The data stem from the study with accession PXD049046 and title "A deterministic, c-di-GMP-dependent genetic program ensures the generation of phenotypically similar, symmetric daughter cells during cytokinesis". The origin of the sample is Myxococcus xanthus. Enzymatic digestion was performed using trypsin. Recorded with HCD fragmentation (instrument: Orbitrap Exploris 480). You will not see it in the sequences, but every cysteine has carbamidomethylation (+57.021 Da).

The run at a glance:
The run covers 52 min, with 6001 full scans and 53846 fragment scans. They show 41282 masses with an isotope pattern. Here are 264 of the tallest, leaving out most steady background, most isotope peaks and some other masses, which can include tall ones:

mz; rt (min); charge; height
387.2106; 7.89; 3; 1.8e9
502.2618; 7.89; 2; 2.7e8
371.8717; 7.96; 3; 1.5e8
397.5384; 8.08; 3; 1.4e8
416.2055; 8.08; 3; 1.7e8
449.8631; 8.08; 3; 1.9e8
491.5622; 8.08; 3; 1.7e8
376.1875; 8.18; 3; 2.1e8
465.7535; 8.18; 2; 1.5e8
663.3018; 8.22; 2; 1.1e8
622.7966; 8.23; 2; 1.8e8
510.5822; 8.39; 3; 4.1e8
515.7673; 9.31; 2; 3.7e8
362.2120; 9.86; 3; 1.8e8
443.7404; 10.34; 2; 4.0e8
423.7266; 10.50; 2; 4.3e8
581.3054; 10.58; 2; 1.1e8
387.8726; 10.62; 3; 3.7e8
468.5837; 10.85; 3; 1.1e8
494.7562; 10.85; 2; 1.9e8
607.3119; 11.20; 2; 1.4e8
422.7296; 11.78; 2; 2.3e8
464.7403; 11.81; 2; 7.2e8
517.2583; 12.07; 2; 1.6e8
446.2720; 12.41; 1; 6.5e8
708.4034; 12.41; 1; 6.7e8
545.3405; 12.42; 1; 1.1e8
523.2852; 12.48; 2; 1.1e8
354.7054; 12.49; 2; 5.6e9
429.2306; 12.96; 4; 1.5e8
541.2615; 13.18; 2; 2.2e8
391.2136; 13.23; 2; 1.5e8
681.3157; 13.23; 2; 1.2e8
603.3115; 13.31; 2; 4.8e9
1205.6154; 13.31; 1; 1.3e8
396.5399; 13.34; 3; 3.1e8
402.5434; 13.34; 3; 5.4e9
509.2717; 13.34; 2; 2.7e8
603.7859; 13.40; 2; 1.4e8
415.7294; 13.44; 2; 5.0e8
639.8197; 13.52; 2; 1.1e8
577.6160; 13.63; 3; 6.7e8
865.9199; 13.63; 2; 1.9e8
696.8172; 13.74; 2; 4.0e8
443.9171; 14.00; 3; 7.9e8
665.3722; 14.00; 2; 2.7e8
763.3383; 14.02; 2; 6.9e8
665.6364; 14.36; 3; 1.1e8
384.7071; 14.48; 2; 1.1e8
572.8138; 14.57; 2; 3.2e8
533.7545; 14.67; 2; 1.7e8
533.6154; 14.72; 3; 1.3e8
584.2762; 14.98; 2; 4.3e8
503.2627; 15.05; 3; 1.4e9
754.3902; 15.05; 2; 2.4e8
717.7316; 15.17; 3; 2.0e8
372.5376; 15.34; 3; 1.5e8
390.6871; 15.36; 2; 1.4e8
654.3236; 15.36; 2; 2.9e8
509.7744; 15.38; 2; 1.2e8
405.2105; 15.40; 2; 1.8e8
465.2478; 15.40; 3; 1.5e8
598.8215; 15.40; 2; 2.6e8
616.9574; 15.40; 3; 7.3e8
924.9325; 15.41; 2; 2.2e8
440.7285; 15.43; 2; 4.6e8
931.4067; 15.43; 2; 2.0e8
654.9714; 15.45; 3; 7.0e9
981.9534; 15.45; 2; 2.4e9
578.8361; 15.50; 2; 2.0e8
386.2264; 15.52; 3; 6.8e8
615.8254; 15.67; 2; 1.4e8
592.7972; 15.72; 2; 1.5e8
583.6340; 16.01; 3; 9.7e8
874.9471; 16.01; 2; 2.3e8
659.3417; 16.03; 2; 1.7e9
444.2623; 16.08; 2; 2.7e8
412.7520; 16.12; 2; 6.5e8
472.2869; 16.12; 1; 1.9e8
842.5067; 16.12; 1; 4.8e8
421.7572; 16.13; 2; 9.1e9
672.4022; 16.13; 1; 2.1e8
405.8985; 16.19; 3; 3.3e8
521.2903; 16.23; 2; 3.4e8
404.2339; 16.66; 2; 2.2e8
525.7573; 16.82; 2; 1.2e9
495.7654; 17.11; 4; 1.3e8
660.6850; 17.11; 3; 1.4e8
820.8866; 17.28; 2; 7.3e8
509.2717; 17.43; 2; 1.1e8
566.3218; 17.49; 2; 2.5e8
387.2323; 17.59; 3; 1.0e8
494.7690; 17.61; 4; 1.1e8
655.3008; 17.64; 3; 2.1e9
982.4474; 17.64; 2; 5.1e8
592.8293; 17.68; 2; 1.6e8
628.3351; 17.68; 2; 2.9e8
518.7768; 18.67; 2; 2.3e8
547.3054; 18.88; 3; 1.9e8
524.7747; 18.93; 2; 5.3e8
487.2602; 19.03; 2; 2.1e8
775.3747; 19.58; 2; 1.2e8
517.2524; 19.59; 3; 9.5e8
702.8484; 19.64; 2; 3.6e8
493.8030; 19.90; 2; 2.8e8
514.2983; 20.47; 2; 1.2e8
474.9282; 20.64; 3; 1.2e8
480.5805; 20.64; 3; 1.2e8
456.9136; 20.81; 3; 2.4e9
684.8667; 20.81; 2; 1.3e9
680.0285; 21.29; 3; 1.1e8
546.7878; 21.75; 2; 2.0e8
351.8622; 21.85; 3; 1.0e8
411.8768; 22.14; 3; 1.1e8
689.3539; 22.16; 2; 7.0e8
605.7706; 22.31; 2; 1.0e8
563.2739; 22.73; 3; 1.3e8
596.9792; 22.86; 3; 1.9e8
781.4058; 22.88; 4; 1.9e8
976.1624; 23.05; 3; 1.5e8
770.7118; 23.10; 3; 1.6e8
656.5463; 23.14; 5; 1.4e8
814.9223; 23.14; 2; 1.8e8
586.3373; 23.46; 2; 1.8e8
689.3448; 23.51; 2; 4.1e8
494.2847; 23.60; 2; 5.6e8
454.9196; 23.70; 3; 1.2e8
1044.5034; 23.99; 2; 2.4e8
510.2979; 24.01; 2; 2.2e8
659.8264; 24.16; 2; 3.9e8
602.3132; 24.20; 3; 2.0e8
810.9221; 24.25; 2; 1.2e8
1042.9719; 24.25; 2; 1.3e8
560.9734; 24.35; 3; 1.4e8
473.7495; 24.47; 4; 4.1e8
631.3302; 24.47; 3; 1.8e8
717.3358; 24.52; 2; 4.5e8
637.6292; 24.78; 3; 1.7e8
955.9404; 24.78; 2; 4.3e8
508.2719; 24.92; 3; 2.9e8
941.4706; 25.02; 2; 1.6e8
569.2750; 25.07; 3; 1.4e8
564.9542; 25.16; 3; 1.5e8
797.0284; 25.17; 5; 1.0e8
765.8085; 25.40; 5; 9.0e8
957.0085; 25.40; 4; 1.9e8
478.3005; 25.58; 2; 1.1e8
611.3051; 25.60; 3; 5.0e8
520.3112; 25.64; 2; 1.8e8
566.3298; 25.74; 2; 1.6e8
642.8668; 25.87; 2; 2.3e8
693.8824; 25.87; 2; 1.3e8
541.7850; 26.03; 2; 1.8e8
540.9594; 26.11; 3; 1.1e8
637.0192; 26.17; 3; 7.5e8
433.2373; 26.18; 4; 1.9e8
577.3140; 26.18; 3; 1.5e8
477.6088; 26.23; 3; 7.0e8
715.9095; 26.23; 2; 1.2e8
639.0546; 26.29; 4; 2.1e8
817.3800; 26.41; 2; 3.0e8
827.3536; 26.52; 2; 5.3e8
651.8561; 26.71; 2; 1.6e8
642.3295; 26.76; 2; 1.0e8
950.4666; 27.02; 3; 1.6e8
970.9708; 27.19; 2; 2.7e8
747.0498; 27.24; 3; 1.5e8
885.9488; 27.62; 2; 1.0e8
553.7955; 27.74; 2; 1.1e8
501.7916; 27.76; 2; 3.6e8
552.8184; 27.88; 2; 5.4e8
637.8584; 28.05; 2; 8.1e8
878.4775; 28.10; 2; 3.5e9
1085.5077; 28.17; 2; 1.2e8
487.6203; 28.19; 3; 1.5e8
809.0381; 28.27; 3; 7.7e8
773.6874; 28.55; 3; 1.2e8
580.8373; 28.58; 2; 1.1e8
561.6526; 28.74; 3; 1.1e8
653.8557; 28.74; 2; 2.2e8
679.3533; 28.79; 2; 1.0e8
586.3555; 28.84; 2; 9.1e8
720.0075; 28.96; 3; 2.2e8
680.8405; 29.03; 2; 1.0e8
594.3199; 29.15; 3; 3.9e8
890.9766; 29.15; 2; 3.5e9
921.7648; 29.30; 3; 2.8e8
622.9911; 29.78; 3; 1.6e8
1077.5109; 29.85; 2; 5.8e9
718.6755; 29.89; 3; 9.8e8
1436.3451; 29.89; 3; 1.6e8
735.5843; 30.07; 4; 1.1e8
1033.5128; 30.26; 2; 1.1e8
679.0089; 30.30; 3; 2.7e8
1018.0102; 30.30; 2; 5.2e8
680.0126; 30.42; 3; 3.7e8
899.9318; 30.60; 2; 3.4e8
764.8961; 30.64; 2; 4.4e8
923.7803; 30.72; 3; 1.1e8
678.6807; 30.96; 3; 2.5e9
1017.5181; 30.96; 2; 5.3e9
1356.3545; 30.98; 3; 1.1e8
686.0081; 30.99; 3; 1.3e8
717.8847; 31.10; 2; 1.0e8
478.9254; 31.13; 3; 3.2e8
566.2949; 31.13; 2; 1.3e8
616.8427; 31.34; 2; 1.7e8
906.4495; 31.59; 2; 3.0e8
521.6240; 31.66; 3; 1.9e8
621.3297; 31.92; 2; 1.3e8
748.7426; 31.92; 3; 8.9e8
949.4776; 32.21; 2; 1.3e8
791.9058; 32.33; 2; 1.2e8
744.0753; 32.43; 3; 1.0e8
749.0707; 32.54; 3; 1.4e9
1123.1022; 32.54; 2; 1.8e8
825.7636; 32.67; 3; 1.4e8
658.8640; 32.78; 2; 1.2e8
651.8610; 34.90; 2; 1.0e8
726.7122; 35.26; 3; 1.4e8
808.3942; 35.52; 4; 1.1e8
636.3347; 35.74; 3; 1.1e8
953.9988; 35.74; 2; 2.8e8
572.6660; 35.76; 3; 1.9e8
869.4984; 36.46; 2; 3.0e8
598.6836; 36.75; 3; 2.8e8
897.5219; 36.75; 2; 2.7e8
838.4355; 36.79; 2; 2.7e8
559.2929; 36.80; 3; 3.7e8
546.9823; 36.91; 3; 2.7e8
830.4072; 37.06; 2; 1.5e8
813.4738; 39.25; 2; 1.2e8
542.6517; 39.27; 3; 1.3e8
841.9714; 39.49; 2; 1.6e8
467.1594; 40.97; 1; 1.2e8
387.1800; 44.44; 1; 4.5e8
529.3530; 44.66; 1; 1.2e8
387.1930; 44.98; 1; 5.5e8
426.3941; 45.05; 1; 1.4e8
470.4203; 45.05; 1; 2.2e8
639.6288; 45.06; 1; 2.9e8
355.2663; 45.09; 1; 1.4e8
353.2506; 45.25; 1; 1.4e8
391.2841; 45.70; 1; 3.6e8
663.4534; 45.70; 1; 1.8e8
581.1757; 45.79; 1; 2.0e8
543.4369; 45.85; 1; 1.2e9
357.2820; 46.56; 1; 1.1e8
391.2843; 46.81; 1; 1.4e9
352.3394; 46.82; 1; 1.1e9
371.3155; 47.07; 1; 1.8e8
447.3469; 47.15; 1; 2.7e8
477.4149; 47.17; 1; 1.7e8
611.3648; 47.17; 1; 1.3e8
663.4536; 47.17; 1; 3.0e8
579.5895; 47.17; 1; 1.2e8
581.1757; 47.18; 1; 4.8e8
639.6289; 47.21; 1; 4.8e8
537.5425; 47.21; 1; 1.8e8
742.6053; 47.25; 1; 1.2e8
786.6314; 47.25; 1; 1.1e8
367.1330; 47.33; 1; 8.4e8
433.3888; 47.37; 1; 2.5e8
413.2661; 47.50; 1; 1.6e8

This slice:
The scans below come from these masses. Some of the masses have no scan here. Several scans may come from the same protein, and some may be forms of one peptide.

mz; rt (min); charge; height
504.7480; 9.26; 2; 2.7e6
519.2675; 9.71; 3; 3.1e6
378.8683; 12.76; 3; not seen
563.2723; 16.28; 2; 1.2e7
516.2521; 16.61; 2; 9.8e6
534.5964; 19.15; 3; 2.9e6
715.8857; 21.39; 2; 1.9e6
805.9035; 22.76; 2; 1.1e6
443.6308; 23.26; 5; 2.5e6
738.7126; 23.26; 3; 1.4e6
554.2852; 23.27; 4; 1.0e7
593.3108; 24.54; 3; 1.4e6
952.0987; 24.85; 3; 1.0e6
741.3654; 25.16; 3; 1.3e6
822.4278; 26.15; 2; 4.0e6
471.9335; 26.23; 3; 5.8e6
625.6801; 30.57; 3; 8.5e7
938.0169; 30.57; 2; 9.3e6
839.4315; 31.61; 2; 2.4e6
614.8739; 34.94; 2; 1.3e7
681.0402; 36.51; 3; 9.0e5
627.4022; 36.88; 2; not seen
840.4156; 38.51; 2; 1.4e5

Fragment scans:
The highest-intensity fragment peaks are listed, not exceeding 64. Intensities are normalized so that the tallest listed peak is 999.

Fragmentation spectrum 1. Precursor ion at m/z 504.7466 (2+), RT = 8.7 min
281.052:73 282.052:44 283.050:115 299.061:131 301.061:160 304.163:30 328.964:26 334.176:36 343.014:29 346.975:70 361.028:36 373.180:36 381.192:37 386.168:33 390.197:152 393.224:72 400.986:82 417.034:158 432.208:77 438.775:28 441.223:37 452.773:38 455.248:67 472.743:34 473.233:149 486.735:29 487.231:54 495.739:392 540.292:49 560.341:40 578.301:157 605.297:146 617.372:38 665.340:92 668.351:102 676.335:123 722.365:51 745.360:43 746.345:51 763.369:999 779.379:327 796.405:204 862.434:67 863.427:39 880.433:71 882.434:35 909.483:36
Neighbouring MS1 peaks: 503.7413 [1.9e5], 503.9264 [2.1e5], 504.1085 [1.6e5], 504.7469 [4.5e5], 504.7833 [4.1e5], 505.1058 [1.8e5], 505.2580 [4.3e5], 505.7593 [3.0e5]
Matched peaks: y8-H2O^2 (381.192); y8^2 (390.197); y3 (393.224); y9-NH3^2 (432.208); prec-H2O^2 (495.739); y5 (578.301); y6 (665.340); y7 (722.365); y8 (779.379); y9-H2O (862.434); y9 (880.433)
Best hit: QTGGSGQFAR, probability 99%
Source protein: Elongation factor G 1 (fusA1, Q1D9P5)
Probably co-isolated: VIQQVHER, 2+, precursor 504.78. Ions: y2 (304.163); y3 (441.223); y4 (540.292); y5 (668.351); y6 (796.405)

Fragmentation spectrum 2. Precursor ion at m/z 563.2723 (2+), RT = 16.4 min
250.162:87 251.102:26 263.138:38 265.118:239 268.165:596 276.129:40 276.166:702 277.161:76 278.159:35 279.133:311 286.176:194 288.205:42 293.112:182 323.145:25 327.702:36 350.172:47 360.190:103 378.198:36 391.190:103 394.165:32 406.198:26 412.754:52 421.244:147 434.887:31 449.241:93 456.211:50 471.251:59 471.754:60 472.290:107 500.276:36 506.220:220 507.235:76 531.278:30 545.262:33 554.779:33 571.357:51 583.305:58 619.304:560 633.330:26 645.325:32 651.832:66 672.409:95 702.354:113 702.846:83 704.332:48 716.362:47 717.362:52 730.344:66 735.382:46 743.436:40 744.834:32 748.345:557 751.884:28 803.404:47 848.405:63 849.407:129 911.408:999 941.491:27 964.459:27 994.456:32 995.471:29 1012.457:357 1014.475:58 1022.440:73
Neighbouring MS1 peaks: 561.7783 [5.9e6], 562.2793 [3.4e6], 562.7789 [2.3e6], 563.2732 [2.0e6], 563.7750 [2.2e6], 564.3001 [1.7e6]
Matched peaks: internal TY (265.118); y2 (276.166); internal YE (293.112); b3-H2O (360.190); b3 (378.198); y3 (391.190); internal YEL (406.198); y7^2 (456.211); y4 (506.220); y5 (619.304); y6 (748.345); y7 (911.408); y8 (1012.457)
Best hit: LTYELDDTR, probability 99%
Source protein: Uncharacterized protein (BHS09_18195, A0A4Y6DH79)

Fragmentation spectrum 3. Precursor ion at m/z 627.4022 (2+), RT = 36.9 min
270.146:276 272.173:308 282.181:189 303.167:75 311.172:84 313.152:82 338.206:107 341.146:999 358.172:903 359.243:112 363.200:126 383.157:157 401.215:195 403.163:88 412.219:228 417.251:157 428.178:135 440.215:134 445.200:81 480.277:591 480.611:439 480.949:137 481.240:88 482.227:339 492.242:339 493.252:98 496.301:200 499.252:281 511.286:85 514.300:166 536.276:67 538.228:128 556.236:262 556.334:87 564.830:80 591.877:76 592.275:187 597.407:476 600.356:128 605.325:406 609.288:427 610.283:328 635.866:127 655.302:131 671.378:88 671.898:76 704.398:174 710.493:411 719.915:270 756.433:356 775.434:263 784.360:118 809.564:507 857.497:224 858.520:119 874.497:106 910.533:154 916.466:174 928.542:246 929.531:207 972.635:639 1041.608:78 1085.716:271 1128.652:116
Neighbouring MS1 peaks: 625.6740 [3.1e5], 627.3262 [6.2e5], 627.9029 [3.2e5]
Matched peaks: b3 (282.181); y10^2 (591.877); y5 (597.407); y6 (710.493); y7 (809.564); y8 (972.635); y9 (1085.716)
Best hit: APIYVIPLVLR, probability 99%
Source protein: Non-ribosomal peptide synthetase (mchB, Q1D517)

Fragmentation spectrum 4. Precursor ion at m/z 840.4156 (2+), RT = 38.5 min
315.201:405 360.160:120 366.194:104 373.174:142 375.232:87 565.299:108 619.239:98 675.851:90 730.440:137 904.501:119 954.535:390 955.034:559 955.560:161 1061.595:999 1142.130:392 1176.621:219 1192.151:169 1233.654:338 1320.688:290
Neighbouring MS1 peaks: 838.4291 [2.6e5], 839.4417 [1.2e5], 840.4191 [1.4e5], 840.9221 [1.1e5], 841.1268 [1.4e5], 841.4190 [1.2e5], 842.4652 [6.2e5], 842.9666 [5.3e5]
Matched peaks: b3 (360.160); internal DLSG (373.174); y3 (375.232); b6 (619.239); y6 (730.440); y9 (1061.595); y10 (1176.621); y11 (1233.654); y12 (1320.688)
Best hit: MDLSGDPSFLELLSR, probability 90%
Source protein: Non-ribosomal peptide synthetase (mchB, Q1D517)

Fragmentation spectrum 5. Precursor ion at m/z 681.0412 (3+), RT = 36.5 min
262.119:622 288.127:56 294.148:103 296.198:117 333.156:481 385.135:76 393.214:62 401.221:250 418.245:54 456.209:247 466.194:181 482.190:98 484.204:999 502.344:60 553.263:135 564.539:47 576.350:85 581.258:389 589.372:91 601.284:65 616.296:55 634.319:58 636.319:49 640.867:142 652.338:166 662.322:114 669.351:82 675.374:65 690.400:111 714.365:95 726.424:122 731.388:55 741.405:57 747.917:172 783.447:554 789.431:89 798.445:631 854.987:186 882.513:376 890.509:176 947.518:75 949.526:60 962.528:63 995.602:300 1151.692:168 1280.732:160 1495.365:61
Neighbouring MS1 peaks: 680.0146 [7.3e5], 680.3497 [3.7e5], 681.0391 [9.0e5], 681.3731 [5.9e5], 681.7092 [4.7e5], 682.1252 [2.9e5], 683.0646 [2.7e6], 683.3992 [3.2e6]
Matched peaks: b2 (262.119); b3 (333.156); y4 (502.344); y11^2 (576.350); y5 (589.372); a6 (634.319); y12^2 (640.867); b6 (662.322); prec-NH3^3 (675.374); y13^2 (690.400); y6 (726.424); y14^2 (747.917); y7 (783.447); y15-H2O^2 (789.431); y15^2 (798.445); y16^2 (854.987); y8 (882.513); y17^2 (890.509); y18^2 (947.518); y9 (995.602); y11 (1151.692); y12 (1280.732)
Best hit: FNAITDVEGVLVGHSTLIR, probability 99%
Source protein: D-aminopeptidase (dmpA, Q1D4Z9)

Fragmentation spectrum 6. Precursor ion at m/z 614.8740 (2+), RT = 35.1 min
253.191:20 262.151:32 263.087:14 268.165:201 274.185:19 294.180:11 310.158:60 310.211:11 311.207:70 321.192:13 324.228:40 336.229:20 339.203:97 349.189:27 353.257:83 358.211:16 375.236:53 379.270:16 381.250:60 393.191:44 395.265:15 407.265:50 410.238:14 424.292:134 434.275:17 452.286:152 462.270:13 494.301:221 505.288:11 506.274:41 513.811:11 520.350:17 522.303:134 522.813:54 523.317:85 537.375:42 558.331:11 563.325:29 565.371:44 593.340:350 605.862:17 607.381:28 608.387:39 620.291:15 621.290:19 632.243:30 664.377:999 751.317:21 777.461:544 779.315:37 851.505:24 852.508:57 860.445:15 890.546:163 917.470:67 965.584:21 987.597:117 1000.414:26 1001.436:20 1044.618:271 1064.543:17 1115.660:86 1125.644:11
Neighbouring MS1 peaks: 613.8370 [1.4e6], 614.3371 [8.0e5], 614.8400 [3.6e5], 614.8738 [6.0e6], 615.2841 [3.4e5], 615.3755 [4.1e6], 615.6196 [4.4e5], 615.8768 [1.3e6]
Matched peaks: internal GPL (268.165); y2 (274.185); a4 (311.207); b4-H2O (321.192); internal PLL (324.228); b4 (339.203); y3-NH3 (358.211); y3 (375.236); internal GPLL (381.250); internal PLLA (395.265); a5 (424.292); b5-H2O (434.275); b5 (452.286); y9^2 (494.301); y10-H2O^2 (513.811); y4 (522.303); y10^2 (522.813); a6 (537.375); y11^2 (558.331); b6 (565.371); y5 (593.340); prec-H2O^2 (605.862); y6 (664.377); y7 (777.461); y8 (890.546); y9 (987.597); y10 (1044.618); y11 (1115.660)
Best hit: LAGPLLAAFTVR, probability 99%
Source protein: Uncharacterized protein (BHS09_18195, A0A4Y6DH79)

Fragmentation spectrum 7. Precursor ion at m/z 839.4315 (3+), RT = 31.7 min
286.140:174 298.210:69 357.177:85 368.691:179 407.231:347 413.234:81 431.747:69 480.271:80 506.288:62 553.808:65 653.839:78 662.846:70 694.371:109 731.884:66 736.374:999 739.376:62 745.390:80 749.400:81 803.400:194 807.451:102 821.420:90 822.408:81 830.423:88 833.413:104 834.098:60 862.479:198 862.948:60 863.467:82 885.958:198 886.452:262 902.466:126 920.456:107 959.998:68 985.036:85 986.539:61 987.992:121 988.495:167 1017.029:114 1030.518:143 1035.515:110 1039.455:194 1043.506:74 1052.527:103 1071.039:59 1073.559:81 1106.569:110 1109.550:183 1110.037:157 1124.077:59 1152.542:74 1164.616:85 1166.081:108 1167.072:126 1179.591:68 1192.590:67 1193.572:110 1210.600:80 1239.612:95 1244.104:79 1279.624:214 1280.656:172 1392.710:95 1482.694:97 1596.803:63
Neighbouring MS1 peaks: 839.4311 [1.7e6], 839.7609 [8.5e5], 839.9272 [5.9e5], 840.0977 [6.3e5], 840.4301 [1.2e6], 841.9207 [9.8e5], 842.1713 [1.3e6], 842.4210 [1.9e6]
Matched peaks: no ion series assigned
Best hit: unidentified

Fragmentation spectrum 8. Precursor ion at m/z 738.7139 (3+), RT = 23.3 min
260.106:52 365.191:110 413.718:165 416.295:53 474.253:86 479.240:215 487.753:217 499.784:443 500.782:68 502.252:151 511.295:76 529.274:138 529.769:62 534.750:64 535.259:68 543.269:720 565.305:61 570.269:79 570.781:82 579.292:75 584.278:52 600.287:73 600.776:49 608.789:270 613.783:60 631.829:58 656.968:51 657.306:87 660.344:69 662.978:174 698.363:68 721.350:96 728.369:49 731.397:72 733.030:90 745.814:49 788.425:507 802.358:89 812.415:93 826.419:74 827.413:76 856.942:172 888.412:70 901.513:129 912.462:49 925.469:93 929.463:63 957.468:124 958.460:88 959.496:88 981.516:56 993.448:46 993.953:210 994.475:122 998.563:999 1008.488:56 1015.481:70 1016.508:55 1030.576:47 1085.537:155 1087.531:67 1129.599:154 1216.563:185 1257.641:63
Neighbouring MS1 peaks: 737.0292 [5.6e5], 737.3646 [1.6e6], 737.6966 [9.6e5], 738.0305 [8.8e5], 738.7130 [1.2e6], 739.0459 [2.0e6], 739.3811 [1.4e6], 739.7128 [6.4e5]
Matched peaks: internal QM (260.106); b3 (365.191); b7^2 (413.718); y3 (416.295); a4 (474.253); b8^2 (479.240); y9^2 (499.784); b4 (502.252); b9-NH3^2 (534.750); b9^2 (543.269); y10^2 (565.305); b10^2 (608.789); b11^2 (657.306); b6 (698.363); y6 (731.397); prec-NH3^3 (733.030); y7 (788.425); b7 (826.419); y15^2 (856.942); y8 (901.513); y16^2 (925.469); b8 (957.468); y9 (998.563); b9 (1085.537); y10 (1129.599); b10 (1216.563); y11 (1257.641)
Best hit: LNHHPVQMQMPIGAEDRLK, probability 99%
Source protein: Elongation factor G 1 (fusA1, Q1D9P5)

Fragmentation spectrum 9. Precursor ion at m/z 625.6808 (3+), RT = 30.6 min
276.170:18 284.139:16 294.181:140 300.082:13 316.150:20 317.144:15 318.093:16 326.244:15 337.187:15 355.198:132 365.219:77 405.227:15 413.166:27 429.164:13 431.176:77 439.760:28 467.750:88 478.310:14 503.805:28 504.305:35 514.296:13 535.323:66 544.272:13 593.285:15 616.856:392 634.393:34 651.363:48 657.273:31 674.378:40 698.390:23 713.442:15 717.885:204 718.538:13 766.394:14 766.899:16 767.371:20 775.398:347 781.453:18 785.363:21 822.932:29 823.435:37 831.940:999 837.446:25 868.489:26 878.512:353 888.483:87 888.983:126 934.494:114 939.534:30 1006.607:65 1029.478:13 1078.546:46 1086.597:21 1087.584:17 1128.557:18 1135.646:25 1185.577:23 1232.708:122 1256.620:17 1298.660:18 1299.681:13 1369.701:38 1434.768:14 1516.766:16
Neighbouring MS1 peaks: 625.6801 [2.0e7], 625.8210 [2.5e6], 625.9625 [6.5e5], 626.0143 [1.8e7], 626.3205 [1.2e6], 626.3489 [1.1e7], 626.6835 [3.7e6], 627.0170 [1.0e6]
Matched peaks: y2-H2O (276.170); y2 (294.181); internal DSD-H2O (300.082); internal LDS (316.150); internal DSD (318.093); b3 (326.244); internal PEK-H2O (337.187); internal PEK (355.198); y3 (365.219); internal SDPE (429.164); internal LDSD (431.176); y8^2 (439.760); y9^2 (503.805); y9^2 iso1 (504.305); y5 (535.323); y11^2 (616.856); y6 (634.393); internal PEKPFV (698.390); y13^2 (717.885); y14-H2O^2 (766.394); y14-H2O^2 iso1 (766.899); y14^2 (775.398); y7 (781.453); y15-H2O^2 (822.932); y15-NH3^2 (823.435); y15^2 (831.940); y8 (878.512); y16^2 (888.483); y16^2 iso1 (888.983); y9 (1006.607); y10 (1135.646); y11 (1232.708); y13 (1434.768)
Best hit: VILDSDPEKPFVGLAFK, probability 99%
Source protein: Elongation factor G 1 (fusA1, Q1D9P5)
Probably co-isolated: ATGSPWFVMVR, 2+, precursor 625.82. Ions: b4 (317.144); y3 (405.227); y5 (651.363); y6 (837.446); y7 (934.494); y9 (1078.546)

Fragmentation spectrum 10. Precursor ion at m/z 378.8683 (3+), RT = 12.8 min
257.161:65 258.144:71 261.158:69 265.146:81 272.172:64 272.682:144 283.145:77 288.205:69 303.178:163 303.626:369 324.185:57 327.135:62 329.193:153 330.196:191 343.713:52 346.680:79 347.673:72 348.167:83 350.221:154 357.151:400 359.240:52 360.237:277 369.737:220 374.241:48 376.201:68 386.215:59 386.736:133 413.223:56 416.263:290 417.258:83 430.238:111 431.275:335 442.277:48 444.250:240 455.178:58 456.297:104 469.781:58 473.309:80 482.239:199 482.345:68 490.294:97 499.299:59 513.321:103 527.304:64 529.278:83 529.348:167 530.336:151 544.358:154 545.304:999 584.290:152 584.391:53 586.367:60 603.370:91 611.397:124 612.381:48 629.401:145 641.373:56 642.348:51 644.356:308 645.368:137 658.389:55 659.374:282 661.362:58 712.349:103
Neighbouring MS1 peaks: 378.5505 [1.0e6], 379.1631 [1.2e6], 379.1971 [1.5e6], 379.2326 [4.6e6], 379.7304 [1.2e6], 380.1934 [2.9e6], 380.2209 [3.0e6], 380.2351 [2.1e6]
Matched peaks: y2 (272.172); y3 (329.193); b3 (350.221); y4-NH3 (413.223); y4 (430.238)
Best hit: VHIPEETGPR, probability 40%
Source protein: D-aminopeptidase (dmpA, Q1D4Z9), if the peptide is right

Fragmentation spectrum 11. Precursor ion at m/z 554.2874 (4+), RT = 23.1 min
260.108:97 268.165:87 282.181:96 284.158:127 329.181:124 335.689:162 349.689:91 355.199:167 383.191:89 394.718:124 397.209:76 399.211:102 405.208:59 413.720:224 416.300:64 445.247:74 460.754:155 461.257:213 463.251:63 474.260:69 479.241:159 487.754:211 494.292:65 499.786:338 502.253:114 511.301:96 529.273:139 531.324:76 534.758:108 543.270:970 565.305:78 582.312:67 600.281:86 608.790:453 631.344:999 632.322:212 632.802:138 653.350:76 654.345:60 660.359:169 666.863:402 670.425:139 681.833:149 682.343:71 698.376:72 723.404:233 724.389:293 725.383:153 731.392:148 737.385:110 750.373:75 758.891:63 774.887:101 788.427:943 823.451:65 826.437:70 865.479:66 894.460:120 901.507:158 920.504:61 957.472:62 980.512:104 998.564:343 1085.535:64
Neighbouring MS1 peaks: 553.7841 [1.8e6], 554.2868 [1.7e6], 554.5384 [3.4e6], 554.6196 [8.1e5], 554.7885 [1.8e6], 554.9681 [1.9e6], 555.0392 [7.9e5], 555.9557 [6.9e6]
Same neutral mass as scan 8, at another charge and at about the same time. Recurring here: that scan's b9^2, b10^2, y3, y7, y8, y9, y9^2 and y10^2.
Matched peaks: internal QM (260.108); internal PIG (268.165); b6^2 (349.689); y7^2 (394.718); b7-NH3^2 (405.208); b7^2 (413.720); y3 (416.300); a4 (474.260); b8^2 (479.241); y9^2 (499.786); b4 (502.253); y4 (531.324); b9-NH3^2 (534.758); b9^2 (543.270); y10^2 (565.305); b16^3 (600.281); b10^2 (608.790); y5 (660.359); b6 (698.376); y13-NH3^2 (750.373); y13^2 (758.891); y7 (788.427); b7 (826.437); y8 (901.507); b8 (957.472); y9 (998.564); b9 (1085.535)
Best hit: LNHHPVQMQMPIGAEDRLK, probability 99%
Source protein: Elongation factor G 1 (fusA1, Q1D9P5)
Probably co-isolated: DAPVAAMYLR, 2+, precursor 553.78. Ions: b4 (383.191); y4 (582.312); y7 (823.451); y8 (920.504)

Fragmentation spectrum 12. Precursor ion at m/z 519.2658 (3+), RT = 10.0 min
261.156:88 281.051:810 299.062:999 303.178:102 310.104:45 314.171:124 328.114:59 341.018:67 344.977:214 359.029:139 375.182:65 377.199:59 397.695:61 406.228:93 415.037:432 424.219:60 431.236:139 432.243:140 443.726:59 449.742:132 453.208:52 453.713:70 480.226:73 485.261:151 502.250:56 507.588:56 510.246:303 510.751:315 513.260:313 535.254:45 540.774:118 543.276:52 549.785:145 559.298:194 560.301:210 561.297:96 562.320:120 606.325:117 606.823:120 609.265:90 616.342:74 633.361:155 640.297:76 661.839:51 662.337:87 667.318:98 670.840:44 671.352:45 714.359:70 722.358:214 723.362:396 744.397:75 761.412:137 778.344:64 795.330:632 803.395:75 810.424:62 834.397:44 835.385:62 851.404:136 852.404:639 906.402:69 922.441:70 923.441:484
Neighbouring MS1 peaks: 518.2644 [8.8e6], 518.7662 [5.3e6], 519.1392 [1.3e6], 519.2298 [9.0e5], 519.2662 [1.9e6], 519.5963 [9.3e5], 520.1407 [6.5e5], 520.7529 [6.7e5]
Matched peaks: internal LEA (314.171); b3-NH3 (328.114); y4 (406.228); y9^2 (449.742); b8-H2O^2 (453.208); y10^2 (485.261); prec-H2O^3 (513.260); y11-H2O^2 (540.774); y11^2 (549.785); y6 (562.320); y12^2 (606.325); y12^2 iso1 (606.823); y7-NH3 (616.342); y7 (633.361); b6-H2O (640.297); y13-H2O^2 (661.839); y13-NH3^2 (662.337); y13^2 (670.840); y14^2 (714.359); y8-NH3 (744.397); y8 (761.412); b7-NH3 (778.344); b8-NH3 (906.402)
Best hit: QSELEAHQAGVASTK, probability 90%
Source protein: PilN (pilN, Q306N5)

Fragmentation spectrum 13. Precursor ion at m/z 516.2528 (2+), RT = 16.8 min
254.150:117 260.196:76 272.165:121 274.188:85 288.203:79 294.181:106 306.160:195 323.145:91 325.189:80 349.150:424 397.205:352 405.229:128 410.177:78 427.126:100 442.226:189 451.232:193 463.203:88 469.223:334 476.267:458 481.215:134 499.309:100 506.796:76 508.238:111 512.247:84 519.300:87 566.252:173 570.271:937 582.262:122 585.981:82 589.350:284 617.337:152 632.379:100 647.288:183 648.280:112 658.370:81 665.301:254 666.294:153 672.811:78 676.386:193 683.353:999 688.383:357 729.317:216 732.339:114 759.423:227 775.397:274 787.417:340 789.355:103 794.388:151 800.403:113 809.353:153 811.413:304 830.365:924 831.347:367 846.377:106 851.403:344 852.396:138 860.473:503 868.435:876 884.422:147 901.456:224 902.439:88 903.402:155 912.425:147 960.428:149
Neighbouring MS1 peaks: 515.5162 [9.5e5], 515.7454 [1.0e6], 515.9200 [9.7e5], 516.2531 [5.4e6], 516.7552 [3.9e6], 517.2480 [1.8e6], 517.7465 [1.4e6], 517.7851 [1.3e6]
Matched peaks: y2 (306.160); b3 (349.150); y6-H2O^2 (397.205); y3 (469.223); y4 (570.271); y5 (683.353); y6-NH3 (794.388); y6 (811.413); y7-NH3 (851.403); y7 (868.435)
Best hit: YGQLTYMR, probability 99%
Source protein: Elongation factor G 1 (fusA1, Q1D9P5)

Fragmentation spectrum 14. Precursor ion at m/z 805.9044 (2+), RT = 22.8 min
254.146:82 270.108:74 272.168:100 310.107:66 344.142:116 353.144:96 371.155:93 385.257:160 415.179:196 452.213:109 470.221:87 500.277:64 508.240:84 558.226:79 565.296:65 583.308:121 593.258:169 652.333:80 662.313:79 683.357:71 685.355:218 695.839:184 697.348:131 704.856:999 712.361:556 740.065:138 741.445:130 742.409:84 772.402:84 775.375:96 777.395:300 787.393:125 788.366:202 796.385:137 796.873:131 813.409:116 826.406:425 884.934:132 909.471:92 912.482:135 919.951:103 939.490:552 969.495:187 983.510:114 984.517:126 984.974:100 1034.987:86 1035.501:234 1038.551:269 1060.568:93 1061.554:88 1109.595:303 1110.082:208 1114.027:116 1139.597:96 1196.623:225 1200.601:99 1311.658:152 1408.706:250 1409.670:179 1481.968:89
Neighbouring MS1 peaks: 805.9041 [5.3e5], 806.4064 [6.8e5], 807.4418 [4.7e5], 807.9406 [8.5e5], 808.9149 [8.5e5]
Matched peaks: internal PDG (270.108); y2 (272.168); internal DDL (344.142); internal TPDG (371.155); y3 (385.257); b4 (415.179); internal PDGTV (470.221); y4 (500.277); internal PDGTVL (583.308); y13-H2O^2 (695.839); y13^2 (704.856); y6 (712.361); y7 (826.406); y8 (939.490); y9 (1038.551); y10 (1139.597); y11 (1196.623); y12 (1311.658); y13 (1408.706)
Best hit: TTPDGTVLNPDDLPR, probability 99%
Source protein: Porin (BHS09_29270, A0AAE6KUS3)

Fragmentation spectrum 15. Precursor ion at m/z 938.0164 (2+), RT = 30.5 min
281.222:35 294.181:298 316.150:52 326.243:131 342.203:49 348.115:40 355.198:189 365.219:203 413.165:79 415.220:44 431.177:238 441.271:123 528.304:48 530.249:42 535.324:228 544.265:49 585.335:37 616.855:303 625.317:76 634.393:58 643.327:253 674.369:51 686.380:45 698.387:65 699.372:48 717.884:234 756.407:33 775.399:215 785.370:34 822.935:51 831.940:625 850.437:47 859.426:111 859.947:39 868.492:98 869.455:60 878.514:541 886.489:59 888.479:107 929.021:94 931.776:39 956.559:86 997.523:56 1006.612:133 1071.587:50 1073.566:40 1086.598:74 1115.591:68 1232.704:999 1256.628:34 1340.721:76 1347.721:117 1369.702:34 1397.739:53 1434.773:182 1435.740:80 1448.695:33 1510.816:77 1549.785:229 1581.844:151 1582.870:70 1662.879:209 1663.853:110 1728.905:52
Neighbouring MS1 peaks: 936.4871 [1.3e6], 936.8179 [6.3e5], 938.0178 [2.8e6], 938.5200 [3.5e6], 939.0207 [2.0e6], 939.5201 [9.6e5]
Same neutral mass as scan 9, at another charge and at about the same time. The peaks in common include that scan's y9, y11, y11^2, y13, y13^2, y14^2, y15^2 and y16^2.
Matched peaks: y2 (294.181); internal LDS (316.150); b3 (326.243); internal ILD (342.203); internal PEK (355.198); y3 (365.219); internal LDSD (431.177); b4 (441.271); b5 (528.304); y5 (535.324); y11^2 (616.855); b6-H2O (625.317); y6 (634.393); b6 (643.327); y12^2 (674.369); internal PEKPFV (698.387); b13^2 (699.372); y13^2 (717.884); y14^2 (775.399); y15-H2O^2 (822.935); y15^2 (831.940); y8 (878.514); y16^2 (888.479); prec-H2O^2 (929.021); b9 (997.523); y9 (1006.612); y11 (1232.704); b12 (1340.721); y12 (1347.721); b13 (1397.739); y13 (1434.773); b14 (1510.816); y14 (1549.785); b15 (1581.844); y15 (1662.879); b16 (1728.905)
Best hit: VILDSDPEKPFVGLAFK, probability 99%
Source protein: Elongation factor G 1 (fusA1, Q1D9P5)

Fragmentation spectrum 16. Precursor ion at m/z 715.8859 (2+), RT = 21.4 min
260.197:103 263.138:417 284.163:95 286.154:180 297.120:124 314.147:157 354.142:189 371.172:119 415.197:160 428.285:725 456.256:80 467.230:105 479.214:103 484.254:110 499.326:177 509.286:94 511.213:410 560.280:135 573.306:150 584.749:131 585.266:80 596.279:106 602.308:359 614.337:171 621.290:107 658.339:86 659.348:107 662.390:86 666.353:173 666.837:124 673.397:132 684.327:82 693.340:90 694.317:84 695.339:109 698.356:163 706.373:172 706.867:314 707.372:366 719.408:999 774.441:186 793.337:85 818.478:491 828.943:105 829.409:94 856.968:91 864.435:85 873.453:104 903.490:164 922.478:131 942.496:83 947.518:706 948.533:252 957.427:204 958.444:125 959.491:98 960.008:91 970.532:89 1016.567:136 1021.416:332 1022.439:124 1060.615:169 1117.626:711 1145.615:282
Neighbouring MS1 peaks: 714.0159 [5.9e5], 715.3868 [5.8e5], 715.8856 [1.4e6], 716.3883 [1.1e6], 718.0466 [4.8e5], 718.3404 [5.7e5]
Matched peaks: y2 (260.197); a3 (286.154); b3-NH3 (297.120); b3 (314.147); b4-NH3 (354.142); b4 (371.172); y4 (428.285); a5 (456.256); b5-NH3 (467.230); b5 (484.254); y5 (499.326); y12-H2O^2 (614.337); y6 (662.390); b7-NH3 (695.339); prec-NH3^2 (707.372); y7 (719.408); y8 (818.478); y9 (947.518); y10 (1060.615); y11 (1117.626)
Best hit: ANQGLEVGYAPALK, probability 99%
Source protein: SsnA protein (BHS09_31725, A0AAE6G595)

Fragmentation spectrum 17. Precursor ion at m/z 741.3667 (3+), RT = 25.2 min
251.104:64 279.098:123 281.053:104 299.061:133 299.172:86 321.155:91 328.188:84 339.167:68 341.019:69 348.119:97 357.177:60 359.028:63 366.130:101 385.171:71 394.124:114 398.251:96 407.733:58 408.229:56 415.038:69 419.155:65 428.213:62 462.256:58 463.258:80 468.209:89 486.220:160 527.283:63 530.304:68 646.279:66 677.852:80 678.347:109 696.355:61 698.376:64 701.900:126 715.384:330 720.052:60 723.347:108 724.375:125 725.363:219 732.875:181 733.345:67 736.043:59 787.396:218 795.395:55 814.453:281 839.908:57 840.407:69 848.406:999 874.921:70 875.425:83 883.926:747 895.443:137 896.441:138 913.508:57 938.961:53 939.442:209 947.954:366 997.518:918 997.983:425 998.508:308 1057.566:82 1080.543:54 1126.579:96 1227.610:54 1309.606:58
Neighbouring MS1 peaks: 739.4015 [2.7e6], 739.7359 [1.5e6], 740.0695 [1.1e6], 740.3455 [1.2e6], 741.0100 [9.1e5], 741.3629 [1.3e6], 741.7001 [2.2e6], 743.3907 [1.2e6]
Matched peaks: internal VQA (299.172); b3 (328.188); internal EVQ-H2O (339.167); internal EVQ (357.177); y7^2 (407.733); internal EVQA (428.213); b5 (527.283); y4 (530.304); y6 (715.384); y13^2 (724.375); y7 (814.453); y15^2 (848.406); y16-H2O^2 (874.921); y16-H2O^2 iso1 (875.425); y16^2 (883.926); y17-NH3^2 (939.442); y17^2 (947.954); y10 (1057.566)
Best hit: VEVQAPEDFQGSVVGQLNQR, carrying a sodium ion in place of a proton (+21.982 Da) at an undetermined site, probability 40%
Source protein: Elongation factor G 1 (fusA1, Q1D9P5), if the peptide is right

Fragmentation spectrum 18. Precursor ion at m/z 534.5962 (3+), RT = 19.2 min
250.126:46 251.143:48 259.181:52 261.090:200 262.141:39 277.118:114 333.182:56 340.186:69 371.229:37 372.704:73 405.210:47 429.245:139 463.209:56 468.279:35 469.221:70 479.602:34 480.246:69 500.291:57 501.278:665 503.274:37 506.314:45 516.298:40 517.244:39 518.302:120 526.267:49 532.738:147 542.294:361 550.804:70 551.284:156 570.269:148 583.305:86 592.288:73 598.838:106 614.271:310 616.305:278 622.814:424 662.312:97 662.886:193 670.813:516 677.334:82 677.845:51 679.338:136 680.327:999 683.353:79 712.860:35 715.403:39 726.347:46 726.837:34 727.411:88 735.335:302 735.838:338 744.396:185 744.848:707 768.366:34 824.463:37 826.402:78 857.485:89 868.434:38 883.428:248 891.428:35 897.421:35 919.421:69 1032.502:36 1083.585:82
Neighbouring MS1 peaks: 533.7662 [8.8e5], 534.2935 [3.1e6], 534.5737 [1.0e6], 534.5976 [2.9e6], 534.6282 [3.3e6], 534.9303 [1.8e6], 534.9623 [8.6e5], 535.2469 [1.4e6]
Compared with scan 13, this peptide measures about 570.28 Da heavier. Shared peaks include scan 13's y3, y4, y5 and y7. Shifted by that mass: that scan's b3 to 919.421 (b8 here).
Matched peaks: y3 (469.221); y4 (570.269); y10^2 (622.814); y11^2 (680.327); y5 (683.353); y12-H2O^2 (735.838); y12^2 (744.848); y7 (868.434); a8 (891.428); b8 (919.421); b9 (1032.502)
Best hit: LEDGRYGQLTYMR, probability 99%
Source protein: Elongation factor G 1 (fusA1, Q1D9P5)
Probably co-isolated: FEKLPELKDPTQR, 3+, precursor 534.29. Ions: b2 (277.118); b3 (405.210); y4 (501.278); y5 (616.305); b6 (744.396); y7 (857.485); y9 (1083.585)

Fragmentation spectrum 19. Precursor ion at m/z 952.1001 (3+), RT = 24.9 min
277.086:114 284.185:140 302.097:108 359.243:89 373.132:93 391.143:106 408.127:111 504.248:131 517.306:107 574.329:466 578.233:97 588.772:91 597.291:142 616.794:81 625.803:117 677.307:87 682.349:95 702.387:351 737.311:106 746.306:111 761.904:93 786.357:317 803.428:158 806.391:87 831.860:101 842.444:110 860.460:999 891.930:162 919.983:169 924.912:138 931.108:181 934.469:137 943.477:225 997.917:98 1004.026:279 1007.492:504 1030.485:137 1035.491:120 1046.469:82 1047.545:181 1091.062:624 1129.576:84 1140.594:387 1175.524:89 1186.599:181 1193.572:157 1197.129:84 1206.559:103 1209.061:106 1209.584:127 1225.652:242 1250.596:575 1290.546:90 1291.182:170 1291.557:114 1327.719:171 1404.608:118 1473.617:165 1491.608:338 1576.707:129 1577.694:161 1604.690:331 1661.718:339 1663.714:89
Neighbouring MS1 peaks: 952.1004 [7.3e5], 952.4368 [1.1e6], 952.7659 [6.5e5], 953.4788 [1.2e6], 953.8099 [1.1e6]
Matched peaks: b3 (302.097); y3 (359.243); b4 (373.132); internal GWM(ox) (391.143); y10^2 (504.248); y5 (517.306); y6 (574.329); y11-NH3^2 (588.772); y11^2 (597.291); y12-H2O^2 (616.794); y12^2 (625.803); y13^2 (682.349); y7 (702.387); b14-H2O^2 (737.311); b14^2 (746.306); b7 (786.357); y8 (803.428); y9-H2O (842.444); y9 (860.460); b18^2 (997.917); y10 (1007.492); b9 (1046.469); y11-CH4SO (1129.576); b10 (1175.524); y12-CH4SO (1186.599); y11 (1193.572); y12 (1250.596); b11 (1290.546); b11 iso1 (1291.557); b13 (1404.608); b14-H2O (1473.617); b14 (1491.608); a15 (1576.707); b15 (1604.690); b16 (1661.718)
Best hit: ADDAAWRPYEDGGSIGWM(ox)GTQGGTIAR, probability 99%
Source protein: Uncharacterized protein (BHS09_18195, A0A4Y6DH79)

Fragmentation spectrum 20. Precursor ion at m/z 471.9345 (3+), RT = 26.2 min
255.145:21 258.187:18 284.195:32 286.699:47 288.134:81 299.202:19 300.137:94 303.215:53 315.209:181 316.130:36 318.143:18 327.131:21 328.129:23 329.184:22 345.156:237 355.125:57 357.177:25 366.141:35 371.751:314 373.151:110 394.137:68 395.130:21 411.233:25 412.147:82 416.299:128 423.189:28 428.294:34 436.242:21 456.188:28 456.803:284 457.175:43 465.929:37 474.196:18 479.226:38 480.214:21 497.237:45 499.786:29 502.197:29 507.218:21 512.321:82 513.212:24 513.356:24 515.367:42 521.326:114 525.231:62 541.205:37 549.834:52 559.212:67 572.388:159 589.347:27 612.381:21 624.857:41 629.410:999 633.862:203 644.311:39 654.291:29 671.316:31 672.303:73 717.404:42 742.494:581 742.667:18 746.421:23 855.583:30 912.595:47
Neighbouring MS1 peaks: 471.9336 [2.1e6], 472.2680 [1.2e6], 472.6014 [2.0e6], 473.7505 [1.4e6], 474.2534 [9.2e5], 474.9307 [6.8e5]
Matched peaks: no ion series assigned
Best hit: unknown

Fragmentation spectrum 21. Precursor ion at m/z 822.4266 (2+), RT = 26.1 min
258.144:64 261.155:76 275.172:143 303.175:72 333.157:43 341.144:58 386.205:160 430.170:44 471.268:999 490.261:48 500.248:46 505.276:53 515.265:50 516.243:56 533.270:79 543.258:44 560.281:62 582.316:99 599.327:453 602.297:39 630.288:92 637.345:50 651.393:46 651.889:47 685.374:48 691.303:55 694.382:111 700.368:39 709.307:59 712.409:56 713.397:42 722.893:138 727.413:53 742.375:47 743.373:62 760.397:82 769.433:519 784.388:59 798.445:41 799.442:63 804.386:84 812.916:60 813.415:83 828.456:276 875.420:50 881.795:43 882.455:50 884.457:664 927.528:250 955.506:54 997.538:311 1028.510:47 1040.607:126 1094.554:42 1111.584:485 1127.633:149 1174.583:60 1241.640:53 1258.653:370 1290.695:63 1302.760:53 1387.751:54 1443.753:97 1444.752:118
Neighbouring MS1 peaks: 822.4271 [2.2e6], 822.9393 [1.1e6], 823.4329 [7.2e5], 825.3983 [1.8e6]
Matched peaks: no ion series assigned
Best hit: unassigned

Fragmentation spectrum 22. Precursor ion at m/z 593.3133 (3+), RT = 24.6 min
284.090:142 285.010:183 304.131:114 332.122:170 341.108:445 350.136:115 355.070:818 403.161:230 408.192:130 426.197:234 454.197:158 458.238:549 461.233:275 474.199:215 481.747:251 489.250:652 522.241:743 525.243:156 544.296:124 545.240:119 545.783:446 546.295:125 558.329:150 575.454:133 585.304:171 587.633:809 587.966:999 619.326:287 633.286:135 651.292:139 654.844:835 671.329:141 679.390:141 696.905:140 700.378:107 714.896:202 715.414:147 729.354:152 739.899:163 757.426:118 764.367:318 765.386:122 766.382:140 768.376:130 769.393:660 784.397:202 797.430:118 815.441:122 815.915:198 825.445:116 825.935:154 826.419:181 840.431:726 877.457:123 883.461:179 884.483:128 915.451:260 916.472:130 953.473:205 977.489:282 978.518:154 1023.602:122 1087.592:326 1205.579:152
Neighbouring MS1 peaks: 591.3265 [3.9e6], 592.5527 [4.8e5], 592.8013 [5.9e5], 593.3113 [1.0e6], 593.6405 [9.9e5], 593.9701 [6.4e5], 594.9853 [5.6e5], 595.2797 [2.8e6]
Matched peaks: b3-H2O (332.122); b3 (350.136); b4-H2O (403.161); b5-H2O (474.199); y4 (522.241); y9^2 (544.296); b6-H2O (545.240); prec-NH3^3 (587.633); prec-NH3^3 iso1 (587.966); y5 (651.292); y12^2 (679.390); y13^2 (714.896); y6 (764.367); y7 (877.457); b9-H2O (883.461); y9 (1087.592)
Best hit: EGYAAAKPIILEPM(ox)MK, probability 45%; EGYAAAKPIILEPMM(ox)K, probability 45%
Same sequence; the site is what is uncertain.
Source protein: Elongation factor G 1 (fusA1, Q1D9P5)

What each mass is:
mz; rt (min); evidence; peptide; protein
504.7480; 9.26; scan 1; QTGGSGQFAR; fusA1
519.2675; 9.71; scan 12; QSELEAHQAGVASTK; pilN
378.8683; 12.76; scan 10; VHIPEETGPR (only a guess); dmpA, if the peptide is right
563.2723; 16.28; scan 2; LTYELDDTR; Uncharacterized protein (A0A4Y6DH79)
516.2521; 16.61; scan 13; YGQLTYMR; fusA1
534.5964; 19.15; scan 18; LEDGRYGQLTYMR; fusA1
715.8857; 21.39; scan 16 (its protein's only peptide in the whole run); ANQGLEVGYAPALK; SsnA protein (A0AAE6G595) (rests on one peptide)
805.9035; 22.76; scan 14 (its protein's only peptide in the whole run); TTPDGTVLNPDDLPR; Porin (A0AAE6KUS3) (rests on one peptide)
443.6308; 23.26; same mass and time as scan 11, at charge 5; LNHHPVQMQMPIGAEDRLK; fusA1
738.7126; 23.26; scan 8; LNHHPVQMQMPIGAEDRLK; fusA1
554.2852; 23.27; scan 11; LNHHPVQMQMPIGAEDRLK; fusA1
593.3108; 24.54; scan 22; EGYAAAKPIILEPM(ox)MK (site uncertain); fusA1
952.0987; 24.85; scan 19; ADDAAWRPYEDGGSIGWM(ox)GTQGGTIAR; Uncharacterized protein (A0A4Y6DH79)
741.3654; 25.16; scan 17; VEVQAPEDFQGSVVGQLNQR with a sodium ion in place of a proton (+21.982 Da); the site is not settled (only a guess); fusA1, if the peptide is right
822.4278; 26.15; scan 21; not assigned; -
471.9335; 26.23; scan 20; not assigned; -
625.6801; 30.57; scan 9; VILDSDPEKPFVGLAFK; fusA1
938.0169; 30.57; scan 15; VILDSDPEKPFVGLAFK; fusA1
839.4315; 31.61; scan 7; not assigned; -
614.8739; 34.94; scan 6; LAGPLLAAFTVR; Uncharacterized protein (A0A4Y6DH79)
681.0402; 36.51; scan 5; FNAITDVEGVLVGHSTLIR; dmpA
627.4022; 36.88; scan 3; APIYVIPLVLR; mchB
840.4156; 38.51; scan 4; MDLSGDPSFLELLSR; mchB

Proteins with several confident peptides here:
- Scans 1, 8, 9, 11, 13, 15, 18 and 22: 6 peptides of Elongation factor G 1 (fusA1, Q1D9P5). These scans cover residues 158-176, 301-330, 499-508 and 593-608 of its 704 residues. Scan 17 may belong here too.
- Scans 2, 6 and 19: 3 peptides of Uncharacterized protein (BHS09_18195, A0A4Y6DH79). These scans cover residues 5-31, 41-49 and 105-116 of its 118 residues.
- Scans 3 and 4: 2 peptides of Non-ribosomal peptide synthetase (mchB, Q1D517). These scans cover residues 1560-1570 and 1841-1855 of its 3048 residues.